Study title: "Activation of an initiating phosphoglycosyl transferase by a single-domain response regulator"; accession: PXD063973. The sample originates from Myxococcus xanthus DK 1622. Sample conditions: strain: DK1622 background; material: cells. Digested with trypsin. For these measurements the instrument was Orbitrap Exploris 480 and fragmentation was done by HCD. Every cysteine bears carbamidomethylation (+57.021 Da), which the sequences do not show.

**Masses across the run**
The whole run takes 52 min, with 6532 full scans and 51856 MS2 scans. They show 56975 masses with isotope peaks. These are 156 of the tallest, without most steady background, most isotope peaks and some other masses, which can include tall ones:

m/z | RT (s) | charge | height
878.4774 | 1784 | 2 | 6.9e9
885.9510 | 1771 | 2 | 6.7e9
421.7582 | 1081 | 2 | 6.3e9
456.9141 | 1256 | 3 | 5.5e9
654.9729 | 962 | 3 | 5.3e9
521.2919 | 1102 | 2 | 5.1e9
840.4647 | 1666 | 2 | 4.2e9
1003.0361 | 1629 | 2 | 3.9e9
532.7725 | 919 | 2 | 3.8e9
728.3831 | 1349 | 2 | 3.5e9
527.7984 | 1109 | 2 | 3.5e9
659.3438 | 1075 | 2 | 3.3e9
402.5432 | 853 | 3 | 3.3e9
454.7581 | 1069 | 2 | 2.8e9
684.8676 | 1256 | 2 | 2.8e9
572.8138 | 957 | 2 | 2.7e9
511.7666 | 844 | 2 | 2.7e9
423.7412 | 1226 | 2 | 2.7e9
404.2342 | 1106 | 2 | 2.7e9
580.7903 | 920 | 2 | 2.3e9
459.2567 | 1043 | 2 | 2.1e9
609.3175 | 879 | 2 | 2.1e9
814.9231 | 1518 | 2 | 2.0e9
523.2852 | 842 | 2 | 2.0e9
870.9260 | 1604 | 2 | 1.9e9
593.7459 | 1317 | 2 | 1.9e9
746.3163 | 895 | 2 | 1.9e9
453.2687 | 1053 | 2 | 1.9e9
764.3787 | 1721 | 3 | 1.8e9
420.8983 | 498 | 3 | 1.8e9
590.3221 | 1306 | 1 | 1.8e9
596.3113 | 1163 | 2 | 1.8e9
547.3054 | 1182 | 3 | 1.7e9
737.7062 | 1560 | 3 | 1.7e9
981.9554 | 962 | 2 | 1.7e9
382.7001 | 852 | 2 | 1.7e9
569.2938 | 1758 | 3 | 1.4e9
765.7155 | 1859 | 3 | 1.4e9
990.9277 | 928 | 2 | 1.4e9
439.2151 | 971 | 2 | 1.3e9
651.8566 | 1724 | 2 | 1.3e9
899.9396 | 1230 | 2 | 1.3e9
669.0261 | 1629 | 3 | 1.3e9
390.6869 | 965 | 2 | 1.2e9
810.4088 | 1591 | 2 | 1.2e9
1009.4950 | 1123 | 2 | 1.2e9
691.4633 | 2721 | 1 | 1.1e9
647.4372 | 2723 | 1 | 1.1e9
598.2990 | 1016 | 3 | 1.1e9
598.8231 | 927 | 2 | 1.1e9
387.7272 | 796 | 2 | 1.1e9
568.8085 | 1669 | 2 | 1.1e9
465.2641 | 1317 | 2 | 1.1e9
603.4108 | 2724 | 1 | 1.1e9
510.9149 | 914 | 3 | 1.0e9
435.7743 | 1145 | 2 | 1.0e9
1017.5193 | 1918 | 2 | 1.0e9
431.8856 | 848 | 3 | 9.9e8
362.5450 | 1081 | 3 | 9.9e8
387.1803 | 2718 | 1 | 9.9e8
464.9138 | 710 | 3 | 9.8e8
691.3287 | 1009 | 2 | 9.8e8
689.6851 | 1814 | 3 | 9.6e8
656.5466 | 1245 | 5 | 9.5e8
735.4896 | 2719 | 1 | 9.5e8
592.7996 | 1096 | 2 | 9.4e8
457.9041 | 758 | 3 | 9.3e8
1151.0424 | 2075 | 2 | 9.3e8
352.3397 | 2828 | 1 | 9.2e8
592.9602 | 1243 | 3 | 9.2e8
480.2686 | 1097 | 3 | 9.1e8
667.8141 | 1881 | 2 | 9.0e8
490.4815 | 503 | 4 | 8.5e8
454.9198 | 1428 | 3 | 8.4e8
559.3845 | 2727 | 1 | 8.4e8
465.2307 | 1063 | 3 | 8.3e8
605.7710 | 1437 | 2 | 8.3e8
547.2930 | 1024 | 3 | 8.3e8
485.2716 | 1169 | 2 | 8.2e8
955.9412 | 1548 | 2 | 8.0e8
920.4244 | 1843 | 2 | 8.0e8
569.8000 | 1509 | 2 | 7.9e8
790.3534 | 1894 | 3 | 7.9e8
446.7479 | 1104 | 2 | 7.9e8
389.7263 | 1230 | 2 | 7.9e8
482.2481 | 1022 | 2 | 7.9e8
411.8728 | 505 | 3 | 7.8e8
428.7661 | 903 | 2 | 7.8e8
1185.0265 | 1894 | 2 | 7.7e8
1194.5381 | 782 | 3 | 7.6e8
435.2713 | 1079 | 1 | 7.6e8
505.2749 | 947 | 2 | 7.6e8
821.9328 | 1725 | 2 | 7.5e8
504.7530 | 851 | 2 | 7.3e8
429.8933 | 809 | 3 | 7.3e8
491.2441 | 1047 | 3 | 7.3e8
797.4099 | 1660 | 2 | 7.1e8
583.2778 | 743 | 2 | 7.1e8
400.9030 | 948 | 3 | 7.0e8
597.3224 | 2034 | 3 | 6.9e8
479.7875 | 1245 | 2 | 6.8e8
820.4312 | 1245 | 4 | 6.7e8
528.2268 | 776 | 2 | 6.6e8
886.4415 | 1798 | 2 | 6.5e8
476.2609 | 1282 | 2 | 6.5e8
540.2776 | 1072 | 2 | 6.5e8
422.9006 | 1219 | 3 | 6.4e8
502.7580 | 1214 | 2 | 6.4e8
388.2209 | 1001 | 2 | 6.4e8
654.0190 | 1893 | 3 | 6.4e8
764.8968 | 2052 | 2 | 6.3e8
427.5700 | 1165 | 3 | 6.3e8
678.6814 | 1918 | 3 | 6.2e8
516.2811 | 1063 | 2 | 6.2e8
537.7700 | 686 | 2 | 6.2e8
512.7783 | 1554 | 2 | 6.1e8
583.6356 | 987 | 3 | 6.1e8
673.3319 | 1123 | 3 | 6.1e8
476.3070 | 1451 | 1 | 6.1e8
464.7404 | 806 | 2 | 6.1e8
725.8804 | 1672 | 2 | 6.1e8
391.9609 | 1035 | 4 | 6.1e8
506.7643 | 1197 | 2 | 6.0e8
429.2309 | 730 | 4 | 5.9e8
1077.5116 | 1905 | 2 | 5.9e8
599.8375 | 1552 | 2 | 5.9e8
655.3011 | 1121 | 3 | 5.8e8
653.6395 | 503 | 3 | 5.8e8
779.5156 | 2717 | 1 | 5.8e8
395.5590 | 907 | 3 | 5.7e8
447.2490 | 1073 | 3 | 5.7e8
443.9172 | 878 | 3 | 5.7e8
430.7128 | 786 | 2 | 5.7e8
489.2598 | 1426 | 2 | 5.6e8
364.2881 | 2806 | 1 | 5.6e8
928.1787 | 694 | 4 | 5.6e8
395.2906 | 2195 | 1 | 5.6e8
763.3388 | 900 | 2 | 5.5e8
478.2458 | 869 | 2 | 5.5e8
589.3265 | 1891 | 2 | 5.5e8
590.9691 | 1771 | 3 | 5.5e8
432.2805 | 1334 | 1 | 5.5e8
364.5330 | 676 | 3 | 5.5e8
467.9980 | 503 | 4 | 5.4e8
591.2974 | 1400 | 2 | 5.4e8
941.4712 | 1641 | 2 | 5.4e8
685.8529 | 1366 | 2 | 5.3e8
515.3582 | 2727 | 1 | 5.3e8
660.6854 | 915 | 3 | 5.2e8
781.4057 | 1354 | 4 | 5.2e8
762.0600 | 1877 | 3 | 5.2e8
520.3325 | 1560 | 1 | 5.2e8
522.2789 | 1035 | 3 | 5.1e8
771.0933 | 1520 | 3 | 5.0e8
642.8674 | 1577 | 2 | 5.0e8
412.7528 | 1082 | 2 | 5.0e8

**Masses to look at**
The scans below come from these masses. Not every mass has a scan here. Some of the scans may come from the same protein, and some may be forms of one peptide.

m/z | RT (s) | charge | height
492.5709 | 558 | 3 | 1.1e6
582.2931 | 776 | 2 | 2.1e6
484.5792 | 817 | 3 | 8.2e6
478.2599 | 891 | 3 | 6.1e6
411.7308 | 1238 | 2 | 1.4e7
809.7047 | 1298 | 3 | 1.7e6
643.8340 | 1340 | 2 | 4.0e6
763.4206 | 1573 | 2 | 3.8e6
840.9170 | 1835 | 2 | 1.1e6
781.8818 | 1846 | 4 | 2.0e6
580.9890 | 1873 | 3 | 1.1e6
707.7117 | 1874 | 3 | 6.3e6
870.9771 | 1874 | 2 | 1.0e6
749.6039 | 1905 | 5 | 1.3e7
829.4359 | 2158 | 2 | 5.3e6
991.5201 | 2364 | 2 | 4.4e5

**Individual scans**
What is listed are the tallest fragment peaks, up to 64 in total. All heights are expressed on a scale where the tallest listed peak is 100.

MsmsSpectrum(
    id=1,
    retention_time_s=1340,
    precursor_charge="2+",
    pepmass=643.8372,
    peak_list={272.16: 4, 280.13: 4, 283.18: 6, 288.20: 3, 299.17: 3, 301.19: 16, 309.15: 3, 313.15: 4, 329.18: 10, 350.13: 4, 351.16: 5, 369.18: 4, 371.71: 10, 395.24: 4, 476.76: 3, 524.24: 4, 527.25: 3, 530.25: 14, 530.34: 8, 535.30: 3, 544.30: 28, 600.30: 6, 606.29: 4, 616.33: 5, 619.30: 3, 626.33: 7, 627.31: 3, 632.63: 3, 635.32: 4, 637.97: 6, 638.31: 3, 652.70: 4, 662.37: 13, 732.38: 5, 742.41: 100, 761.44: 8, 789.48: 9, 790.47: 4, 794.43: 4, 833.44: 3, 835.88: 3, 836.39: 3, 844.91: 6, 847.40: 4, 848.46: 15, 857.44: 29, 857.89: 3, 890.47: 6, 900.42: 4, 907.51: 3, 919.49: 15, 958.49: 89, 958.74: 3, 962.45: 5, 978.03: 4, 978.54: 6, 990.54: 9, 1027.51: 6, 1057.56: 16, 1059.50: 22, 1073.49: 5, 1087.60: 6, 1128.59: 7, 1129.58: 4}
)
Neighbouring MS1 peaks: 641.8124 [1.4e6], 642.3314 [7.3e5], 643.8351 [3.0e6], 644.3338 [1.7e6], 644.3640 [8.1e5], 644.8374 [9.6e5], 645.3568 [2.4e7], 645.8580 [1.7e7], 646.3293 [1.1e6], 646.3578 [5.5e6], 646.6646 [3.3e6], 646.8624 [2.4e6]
Best hit: GTAVTDPDELIR
Match confidence: probable
From: Uncharacterized protein (MXAN_4677, Q1D3D0)
Fragment assignments: int(TAV) (272.16); y2 (288.20); a4 (301.19); b4 (329.18); y6++ (371.71); b6-H2O (527.25); precursor-NH3++ (635.32); y6 (742.41); y7 (857.44); y8 (958.49); y9 (1057.56); y10 (1128.59)

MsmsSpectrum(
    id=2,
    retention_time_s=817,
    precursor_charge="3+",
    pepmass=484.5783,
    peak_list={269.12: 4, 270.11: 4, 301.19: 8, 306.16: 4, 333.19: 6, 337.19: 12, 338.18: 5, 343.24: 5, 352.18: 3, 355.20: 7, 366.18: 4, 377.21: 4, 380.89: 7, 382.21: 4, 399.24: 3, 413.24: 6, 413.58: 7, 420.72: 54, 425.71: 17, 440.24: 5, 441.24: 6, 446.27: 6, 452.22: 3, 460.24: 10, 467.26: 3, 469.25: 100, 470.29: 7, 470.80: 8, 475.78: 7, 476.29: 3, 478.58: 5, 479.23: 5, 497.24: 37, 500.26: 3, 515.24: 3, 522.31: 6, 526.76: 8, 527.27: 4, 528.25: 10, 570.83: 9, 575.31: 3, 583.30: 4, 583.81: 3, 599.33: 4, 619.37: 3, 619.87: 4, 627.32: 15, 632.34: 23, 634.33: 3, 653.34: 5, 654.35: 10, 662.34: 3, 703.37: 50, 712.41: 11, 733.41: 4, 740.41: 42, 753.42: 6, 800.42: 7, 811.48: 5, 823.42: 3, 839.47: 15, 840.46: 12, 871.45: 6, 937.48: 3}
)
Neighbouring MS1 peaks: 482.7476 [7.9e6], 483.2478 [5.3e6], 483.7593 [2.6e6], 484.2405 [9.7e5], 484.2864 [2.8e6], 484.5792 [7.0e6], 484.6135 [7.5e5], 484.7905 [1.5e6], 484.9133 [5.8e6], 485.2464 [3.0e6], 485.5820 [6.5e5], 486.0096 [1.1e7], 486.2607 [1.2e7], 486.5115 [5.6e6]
Best hit: QGTLDPHAGEIASR
Match confidence: secure
From: CBS/transporter associated domain protein (MXAN_4795, Q1D316)
Fragment assignments: b3-H2O (269.12); b3-NH3 (270.11); int(PHA) (306.16); y3 (333.19); b7-H2O++ (366.18); b4-H2O (382.21); y8++ (420.72); y4 (446.27); y9-H2O++ (460.24); y9++ (469.25); precursor-H2O+++ (478.58); b5-H2O (497.24); b5 (515.24); y10++ (526.76); y5 (575.31); y11++ (583.30); y6 (632.34); y13++ (662.34); y7 (703.37); y9 (937.48)

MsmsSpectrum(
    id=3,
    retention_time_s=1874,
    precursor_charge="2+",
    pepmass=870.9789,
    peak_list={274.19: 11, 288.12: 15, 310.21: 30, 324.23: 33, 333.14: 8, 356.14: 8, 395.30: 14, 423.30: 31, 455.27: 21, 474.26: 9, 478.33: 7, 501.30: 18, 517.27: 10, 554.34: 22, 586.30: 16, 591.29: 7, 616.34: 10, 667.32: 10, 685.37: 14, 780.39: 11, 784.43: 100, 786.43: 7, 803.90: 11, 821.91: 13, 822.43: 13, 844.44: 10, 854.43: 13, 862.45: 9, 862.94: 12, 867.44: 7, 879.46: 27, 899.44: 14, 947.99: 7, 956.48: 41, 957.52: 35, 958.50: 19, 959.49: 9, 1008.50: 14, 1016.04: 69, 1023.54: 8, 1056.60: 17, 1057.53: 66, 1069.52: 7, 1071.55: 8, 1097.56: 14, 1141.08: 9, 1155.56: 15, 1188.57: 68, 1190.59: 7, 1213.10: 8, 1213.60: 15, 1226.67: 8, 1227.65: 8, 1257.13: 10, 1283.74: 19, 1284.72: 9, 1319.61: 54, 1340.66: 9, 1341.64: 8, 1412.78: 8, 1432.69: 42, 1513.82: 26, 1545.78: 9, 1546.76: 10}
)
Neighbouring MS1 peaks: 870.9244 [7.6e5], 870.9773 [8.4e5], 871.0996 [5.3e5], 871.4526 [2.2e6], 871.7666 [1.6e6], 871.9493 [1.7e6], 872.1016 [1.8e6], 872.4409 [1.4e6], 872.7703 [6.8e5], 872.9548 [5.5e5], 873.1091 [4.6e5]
Best hit: VQTEGGLVLEVVASSPR
Match confidence: secure
From: CBS/transporter associated domain protein (MXAN_4795, Q1D316)
Fragment assignments: int(TEG) (288.12); y5 (517.27); y6 (616.34); b8 (784.43); y8 (844.44); precursor-NH3++ (862.45); y9 (957.52); y10 (1056.60); y13 (1283.74); y14 (1412.78); y15 (1513.82)

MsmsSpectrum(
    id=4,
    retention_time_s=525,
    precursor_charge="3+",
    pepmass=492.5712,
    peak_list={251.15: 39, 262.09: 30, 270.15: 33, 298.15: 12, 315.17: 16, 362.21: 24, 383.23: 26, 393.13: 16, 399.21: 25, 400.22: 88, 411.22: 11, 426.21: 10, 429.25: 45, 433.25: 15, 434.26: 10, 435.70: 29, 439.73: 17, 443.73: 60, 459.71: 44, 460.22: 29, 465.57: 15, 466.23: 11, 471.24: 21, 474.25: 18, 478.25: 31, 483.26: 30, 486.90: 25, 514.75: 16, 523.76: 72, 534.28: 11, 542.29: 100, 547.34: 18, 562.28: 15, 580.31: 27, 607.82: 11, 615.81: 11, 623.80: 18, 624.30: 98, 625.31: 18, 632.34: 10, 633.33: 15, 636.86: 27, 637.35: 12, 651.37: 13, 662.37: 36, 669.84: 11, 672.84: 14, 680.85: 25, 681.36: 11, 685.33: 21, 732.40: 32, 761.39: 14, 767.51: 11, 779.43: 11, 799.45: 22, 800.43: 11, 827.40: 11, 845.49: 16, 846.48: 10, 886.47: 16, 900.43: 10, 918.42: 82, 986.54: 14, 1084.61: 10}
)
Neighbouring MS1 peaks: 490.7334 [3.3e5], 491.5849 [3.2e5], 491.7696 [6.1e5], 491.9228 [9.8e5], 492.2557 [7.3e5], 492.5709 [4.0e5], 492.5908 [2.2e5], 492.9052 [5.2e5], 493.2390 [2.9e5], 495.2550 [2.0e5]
Best hit: MNM(ox)PPKEAQASQK
Match confidence: favoured
Alternatives: M(ox)NMPPKEAQASQK (outside chance)
Too few site-determining ions to place the modification firmly.
From: Phosphoglucosamine mutase (glmM, A0A7Y4MPY6)
Fragment assignments (first sequence): y3 (362.21); b3 (393.13); y4 (433.25); precursor-CH4SO+++ (471.24); precursor-NH3+++ (486.90); y10++ (542.29); y11++ (615.81); y6 (632.34); y12++ (672.84); y7 (761.39); y9 (986.54)

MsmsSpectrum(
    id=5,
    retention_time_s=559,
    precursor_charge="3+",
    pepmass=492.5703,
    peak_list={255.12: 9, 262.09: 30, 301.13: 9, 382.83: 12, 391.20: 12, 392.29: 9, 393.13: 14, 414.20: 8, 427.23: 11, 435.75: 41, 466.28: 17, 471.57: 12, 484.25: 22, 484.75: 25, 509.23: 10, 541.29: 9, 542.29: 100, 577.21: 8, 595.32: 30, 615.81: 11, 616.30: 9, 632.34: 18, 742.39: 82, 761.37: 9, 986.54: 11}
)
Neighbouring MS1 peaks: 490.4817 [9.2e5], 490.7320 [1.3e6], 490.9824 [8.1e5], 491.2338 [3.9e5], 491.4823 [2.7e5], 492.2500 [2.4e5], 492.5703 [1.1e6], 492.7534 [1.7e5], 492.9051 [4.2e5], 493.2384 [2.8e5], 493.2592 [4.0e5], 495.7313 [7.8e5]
Best hit: M(ox)NMPPKEAQASQK
Match confidence: favoured
Alternatives: MNM(ox)PPKEAQASQK (outside chance)
Too few site-determining ions to place the modification firmly.
From: Phosphoglucosamine mutase (glmM, A0A7Y4MPY6)
Fragment assignments (first sequence): b2 (262.09); b3 (393.13); y10++ (542.29); y6 (632.34); y7 (761.37); y9 (986.54)

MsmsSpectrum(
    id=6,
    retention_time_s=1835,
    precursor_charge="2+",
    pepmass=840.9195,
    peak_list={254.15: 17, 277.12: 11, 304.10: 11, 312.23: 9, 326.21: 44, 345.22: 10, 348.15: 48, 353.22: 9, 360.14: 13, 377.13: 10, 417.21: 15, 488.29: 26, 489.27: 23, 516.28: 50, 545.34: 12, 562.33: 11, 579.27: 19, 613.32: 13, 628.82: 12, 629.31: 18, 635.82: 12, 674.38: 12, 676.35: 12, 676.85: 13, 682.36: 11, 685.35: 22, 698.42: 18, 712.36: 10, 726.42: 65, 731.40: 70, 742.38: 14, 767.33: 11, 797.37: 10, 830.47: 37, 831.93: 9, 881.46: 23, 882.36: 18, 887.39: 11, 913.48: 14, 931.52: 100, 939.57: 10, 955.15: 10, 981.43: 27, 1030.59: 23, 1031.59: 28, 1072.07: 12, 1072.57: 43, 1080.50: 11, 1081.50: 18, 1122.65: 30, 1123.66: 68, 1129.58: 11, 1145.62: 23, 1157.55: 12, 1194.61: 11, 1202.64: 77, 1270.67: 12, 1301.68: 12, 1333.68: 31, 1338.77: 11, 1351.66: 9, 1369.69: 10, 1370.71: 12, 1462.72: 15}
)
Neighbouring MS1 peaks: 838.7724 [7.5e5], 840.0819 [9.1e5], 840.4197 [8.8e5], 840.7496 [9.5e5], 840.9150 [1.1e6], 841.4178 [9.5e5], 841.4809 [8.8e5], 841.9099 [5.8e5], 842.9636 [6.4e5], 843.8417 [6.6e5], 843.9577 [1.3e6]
Best hit: AFEMGDVTVGELSVAR
Match confidence: secure
From: CBS/transporter associated domain protein (MXAN_4795, Q1D316)
Fragment assignments: int(MGD) (304.10); y3 (345.22); b3 (348.15); y5 (545.34); y6 (674.38); y7 (731.40); y8 (830.47); y9 (931.52); y10 (1030.59); y10 13C (1031.59); y11 (1145.62); y12 (1202.64); y13 (1333.68); y14 (1462.72)

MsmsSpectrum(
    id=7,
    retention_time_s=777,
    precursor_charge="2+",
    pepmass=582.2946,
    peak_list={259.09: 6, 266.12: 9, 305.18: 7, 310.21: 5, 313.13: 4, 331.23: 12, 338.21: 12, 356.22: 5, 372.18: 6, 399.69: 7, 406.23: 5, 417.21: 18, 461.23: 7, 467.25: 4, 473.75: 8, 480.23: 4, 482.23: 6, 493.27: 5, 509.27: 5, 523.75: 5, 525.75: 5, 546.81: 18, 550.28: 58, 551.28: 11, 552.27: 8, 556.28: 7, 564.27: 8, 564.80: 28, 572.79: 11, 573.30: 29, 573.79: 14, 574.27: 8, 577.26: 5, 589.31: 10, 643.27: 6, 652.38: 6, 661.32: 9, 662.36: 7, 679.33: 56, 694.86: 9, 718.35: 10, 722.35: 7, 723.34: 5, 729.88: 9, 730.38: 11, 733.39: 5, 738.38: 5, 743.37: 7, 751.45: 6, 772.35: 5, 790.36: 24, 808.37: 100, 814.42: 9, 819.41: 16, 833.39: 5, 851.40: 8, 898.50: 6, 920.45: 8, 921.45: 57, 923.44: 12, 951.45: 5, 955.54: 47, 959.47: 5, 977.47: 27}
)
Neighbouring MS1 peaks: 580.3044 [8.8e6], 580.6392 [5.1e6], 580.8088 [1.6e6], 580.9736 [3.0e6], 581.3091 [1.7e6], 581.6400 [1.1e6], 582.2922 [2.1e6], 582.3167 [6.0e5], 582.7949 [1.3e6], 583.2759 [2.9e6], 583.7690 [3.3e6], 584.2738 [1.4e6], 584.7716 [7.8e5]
Best hit: ELIEEGSTSAK
Match confidence: secure
From: CBS/transporter associated domain protein (MXAN_4795, Q1D316)
Fragment assignments: int(EE) (259.09); y3 (305.18); b3-H2O (338.21); b3 (356.22); int(IEE) (372.18); y4 (406.23); y9++ (461.23); b4-H2O (467.25); y6 (550.28); y7-H2O (661.32); y7 (679.33); y8-H2O (790.36); y8 (808.37); y9 (921.45)

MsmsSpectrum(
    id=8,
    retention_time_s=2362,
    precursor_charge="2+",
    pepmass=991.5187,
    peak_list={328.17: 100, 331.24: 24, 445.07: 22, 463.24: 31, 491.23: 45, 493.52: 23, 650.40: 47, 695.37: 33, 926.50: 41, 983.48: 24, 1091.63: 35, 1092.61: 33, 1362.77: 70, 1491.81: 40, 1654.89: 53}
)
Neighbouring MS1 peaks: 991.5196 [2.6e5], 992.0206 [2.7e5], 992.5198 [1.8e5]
Best hit: MPVYEGTLDNIVGYVIAK
Match confidence: probable
From: CBS/transporter associated domain protein (MXAN_4795, Q1D316)
Fragment assignments: b3 (328.17); y3 (331.24); a4 (463.24); b4 (491.23); y6 (650.40); y10 (1091.63); y13 (1362.77); y14 (1491.81); y15 (1654.89)

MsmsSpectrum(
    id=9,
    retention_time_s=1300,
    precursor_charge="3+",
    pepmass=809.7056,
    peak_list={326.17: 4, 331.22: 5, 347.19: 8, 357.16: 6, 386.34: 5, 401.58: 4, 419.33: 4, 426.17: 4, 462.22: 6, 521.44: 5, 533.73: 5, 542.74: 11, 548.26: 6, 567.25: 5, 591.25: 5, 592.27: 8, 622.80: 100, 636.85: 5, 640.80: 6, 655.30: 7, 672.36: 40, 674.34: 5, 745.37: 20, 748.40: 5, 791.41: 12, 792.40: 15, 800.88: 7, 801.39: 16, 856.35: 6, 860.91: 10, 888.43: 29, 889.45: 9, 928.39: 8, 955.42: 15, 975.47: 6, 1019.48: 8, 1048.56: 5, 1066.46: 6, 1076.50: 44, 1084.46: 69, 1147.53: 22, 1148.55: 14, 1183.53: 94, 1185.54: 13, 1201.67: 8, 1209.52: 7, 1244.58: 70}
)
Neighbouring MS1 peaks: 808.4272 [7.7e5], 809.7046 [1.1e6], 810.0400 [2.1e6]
Best hit: GVGSEHSDSVEVPAGMSEPLDAEK
Match confidence: secure
From: Peptidase M54 (MXAN_5623, Q1D0R1)
Fragment assignments: int(EVP) (326.17); y3 (347.19); int(PAGM) (357.16); y4 (462.22); b11-H2O++ (533.73); b11++ (542.74); b6 (567.25); b12++ (592.27); y12++ (622.80); y6 (672.36); y7 (801.39); b9 (856.35); y8 (888.43); b10 (955.42); y9 (1019.48); y10 (1076.50); b11 (1084.46); y11 (1147.53); b12 (1183.53); y23++ (1185.54); y12 (1244.58)

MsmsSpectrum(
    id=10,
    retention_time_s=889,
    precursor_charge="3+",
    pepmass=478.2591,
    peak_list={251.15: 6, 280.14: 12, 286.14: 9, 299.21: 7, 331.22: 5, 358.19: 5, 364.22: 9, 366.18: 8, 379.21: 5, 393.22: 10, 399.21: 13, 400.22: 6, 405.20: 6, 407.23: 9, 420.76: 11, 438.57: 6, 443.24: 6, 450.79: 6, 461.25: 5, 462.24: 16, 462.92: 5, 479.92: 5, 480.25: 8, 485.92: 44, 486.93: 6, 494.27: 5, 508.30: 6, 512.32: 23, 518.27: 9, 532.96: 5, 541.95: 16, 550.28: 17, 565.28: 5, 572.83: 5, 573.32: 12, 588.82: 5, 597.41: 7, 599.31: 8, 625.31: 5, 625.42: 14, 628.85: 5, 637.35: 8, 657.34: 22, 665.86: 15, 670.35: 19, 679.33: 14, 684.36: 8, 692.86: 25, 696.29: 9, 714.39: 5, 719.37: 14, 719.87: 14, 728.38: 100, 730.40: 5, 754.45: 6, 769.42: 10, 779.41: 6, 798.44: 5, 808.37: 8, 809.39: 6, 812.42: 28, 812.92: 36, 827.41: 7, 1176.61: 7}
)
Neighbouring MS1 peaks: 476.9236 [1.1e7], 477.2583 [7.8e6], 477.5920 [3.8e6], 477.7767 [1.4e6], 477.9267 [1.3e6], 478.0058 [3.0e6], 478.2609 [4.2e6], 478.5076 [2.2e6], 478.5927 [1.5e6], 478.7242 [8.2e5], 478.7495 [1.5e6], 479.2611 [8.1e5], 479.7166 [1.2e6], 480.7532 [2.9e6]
Compared with scan 7, the neutral mass is about 269.18 Da heavier. Recurring here: scan 7's y6, y7 and y8.
Best hit: LRELIEEGSTSAK
Match confidence: probable
From: CBS/transporter associated domain protein (MXAN_4795, Q1D316)
Fragment assignments: b8-NH3++ (462.24); b4 (512.32); y6 (550.28); a5 (597.41); b11-H2O++ (599.31); b5 (625.42); y7 (679.33); b6 (754.45); y8 (808.37)

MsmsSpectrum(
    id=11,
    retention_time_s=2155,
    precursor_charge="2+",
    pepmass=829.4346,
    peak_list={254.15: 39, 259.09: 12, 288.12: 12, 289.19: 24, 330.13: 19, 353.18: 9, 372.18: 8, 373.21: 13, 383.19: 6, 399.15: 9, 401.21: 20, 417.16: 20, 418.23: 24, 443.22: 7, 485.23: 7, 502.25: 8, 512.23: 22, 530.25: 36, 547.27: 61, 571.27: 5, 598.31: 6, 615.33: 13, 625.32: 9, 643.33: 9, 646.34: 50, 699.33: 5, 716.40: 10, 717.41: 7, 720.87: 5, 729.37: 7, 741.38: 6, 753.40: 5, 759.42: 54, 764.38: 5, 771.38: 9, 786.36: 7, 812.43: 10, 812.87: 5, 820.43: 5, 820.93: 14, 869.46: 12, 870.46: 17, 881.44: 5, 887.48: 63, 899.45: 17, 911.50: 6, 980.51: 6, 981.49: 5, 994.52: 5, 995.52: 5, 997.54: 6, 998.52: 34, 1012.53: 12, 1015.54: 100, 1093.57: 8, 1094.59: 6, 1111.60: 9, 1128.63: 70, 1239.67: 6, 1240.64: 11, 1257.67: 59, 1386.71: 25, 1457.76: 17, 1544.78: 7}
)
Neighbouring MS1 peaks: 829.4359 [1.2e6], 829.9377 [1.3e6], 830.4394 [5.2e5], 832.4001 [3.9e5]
Best hit: LSAEELQQLVEEAAK
Match confidence: secure
From: CBS/transporter associated domain protein (MXAN_4795, Q1D316)
Fragment assignments: b3-H2O (254.15); int(EE) (259.09); int(SAE) (288.12); y3 (289.19); int(AEE) (330.13); int(EEL) (372.18); a4 (373.21); b4-H2O (383.19); b4 (401.21); int(SAEE) (417.16); y4 (418.23); int(AEEL) (443.22); a5 (502.25); b5-H2O (512.23); b5 (530.25); y5 (547.27); a6 (615.33); b6-H2O (625.32); b6 (643.33); y6 (646.34); y13-NH3++ (720.87); y13++ (729.37); y7 (759.42); y14-NH3++ (764.38); b7 (771.38); precursor-H2O++ (820.43); precursor-NH3++ (820.93); y8-H2O (869.46); y8-NH3 (870.46); b8-H2O (881.44); y8 (887.48); b8 (899.45); b9-H2O (994.52); b9-NH3 (995.52); y9-H2O (997.54); y9-NH3 (998.52); b9 (1012.53); y9 (1015.54); b10-H2O (1093.57); b10 (1111.60); y10 (1128.63); y11-H2O (1239.67); b11 (1240.64); y11 (1257.67); y12 (1386.71); y13 (1457.76); y14 (1544.78)

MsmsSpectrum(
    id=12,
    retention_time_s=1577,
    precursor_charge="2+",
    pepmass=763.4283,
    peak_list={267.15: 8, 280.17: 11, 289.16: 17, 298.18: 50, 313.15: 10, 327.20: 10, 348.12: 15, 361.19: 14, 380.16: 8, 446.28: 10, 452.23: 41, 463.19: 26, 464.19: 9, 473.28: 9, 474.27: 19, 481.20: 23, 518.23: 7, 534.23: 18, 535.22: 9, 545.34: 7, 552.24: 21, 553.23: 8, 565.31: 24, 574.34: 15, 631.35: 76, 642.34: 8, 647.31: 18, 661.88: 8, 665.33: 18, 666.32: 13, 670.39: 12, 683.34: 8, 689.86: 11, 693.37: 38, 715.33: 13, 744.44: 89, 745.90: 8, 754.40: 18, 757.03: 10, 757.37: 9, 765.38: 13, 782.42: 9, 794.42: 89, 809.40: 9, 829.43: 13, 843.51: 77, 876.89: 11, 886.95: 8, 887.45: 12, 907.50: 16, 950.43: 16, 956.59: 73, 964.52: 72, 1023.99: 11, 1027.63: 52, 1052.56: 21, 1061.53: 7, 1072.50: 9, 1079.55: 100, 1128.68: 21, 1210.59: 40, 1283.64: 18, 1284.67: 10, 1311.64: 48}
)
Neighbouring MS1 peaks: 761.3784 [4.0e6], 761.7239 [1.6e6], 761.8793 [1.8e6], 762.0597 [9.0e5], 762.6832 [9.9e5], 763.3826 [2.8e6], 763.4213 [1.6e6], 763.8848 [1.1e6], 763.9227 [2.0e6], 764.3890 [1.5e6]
Best hit: EGPNTALVLGTANIR
Match confidence: probable
From: CBS/transporter associated domain protein (MXAN_4795, Q1D316)
Fragment assignments: int(PNT) (313.15); b4-H2O (380.16); y4 (473.28); b5-H2O (481.20); b6-H2O (552.24); b6-NH3 (553.23); y5 (574.34); y6 (631.35); y13-NH3++ (661.88); b7-H2O (665.33); b7-NH3 (666.32); y13++ (670.39); b7 (683.34); y7 (744.44); b8-NH3 (765.38); b8 (782.42); y8 (843.51); y9 (956.59); y10 (1027.63); y11 (1128.68)

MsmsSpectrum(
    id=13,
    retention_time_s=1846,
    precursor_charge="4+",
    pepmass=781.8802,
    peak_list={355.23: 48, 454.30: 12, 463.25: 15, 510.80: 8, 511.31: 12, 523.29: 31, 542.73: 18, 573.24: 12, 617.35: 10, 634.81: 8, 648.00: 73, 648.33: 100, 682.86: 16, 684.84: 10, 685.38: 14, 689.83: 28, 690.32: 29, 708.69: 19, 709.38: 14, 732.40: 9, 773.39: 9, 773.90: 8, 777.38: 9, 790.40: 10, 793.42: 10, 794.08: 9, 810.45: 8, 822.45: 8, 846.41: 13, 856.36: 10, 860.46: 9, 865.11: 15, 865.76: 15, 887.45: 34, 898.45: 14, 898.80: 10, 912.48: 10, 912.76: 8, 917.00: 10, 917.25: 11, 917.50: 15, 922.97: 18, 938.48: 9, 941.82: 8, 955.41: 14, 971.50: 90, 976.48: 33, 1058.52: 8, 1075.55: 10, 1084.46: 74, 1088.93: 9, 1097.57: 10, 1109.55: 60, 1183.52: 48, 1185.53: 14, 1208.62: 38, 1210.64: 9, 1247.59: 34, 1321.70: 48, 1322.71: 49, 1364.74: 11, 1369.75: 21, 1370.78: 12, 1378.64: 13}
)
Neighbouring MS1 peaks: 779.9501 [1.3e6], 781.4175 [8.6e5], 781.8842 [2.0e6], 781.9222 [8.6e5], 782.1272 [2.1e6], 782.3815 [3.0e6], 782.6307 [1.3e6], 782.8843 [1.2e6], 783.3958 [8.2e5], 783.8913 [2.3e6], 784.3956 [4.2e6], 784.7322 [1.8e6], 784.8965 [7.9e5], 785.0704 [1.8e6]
Against scan 9, the neutral mass is about 697.40 Da heavier. The peaks in common include that scan's b9, b10, b11, b11++ and b12. Shifted by that mass, divided by the ion's charge: scan 9's y6 to 1369.75 (y12 here), y12++ to 971.50 (y18++ here).
Best hit: GVGSEHSDSVEVPAGMSEPLDAEKLIDEVK
Match confidence: probable
From: Peptidase M54 (MXAN_5623, Q1D0R1)
Fragment assignments: b11++ (542.73); int(PAGMSE) (573.24); y18+++ (648.00); y18+++ 13C (648.33); y12++ (685.38); precursor-H2O++++ (777.38); y14++ (793.42); b9 (856.36); y16++ (887.45); y17++ (922.97); b10 (955.41); y18++ (971.50); b11 (1084.46); b12 (1183.52); y12 (1369.75)

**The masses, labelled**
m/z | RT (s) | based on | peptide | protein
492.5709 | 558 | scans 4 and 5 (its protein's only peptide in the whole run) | MNM(ox)PPKEAQASQK (site uncertain) | glmM (rests on one peptide)
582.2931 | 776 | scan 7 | ELIEEGSTSAK | CBS/transporter associated domain protein (Q1D316)
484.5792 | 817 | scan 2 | QGTLDPHAGEIASR | CBS/transporter associated domain protein (Q1D316)
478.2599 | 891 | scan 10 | LRELIEEGSTSAK | CBS/transporter associated domain protein (Q1D316)
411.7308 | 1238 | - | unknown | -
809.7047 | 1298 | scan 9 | GVGSEHSDSVEVPAGMSEPLDAEK | Peptidase M54 (Q1D0R1)
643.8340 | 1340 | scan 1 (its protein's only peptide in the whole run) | GTAVTDPDELIR | Uncharacterized protein (Q1D3D0) (rests on one peptide)
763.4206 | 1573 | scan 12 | EGPNTALVLGTANIR | CBS/transporter associated domain protein (Q1D316)
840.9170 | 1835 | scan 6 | AFEMGDVTVGELSVAR | CBS/transporter associated domain protein (Q1D316)
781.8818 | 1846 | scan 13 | GVGSEHSDSVEVPAGMSEPLDAEKLIDEVK | Peptidase M54 (Q1D0R1)
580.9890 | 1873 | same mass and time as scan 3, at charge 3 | VQTEGGLVLEVVASSPR | CBS/transporter associated domain protein (Q1D316)
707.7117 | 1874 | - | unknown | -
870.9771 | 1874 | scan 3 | VQTEGGLVLEVVASSPR | CBS/transporter associated domain protein (Q1D316)
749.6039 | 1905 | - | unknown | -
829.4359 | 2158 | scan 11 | LSAEELQQLVEEAAK | CBS/transporter associated domain protein (Q1D316)
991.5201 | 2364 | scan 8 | MPVYEGTLDNIVGYVIAK | CBS/transporter associated domain protein (Q1D316)

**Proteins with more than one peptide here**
- Scans 2, 3, 6, 7, 8, 10, 11 and 12: 8 peptides of CBS/transporter associated domain protein (MXAN_4795, Q1D316). These scans cover residues 24-36, 168-212, 239-256, 341-355 and 393-409 of its 427 residues.
- Scans 9 and 13: 2 peptides of Peptidase M54 (MXAN_5623, Q1D0R1). These scans cover residues 27-56 of its 170 residues.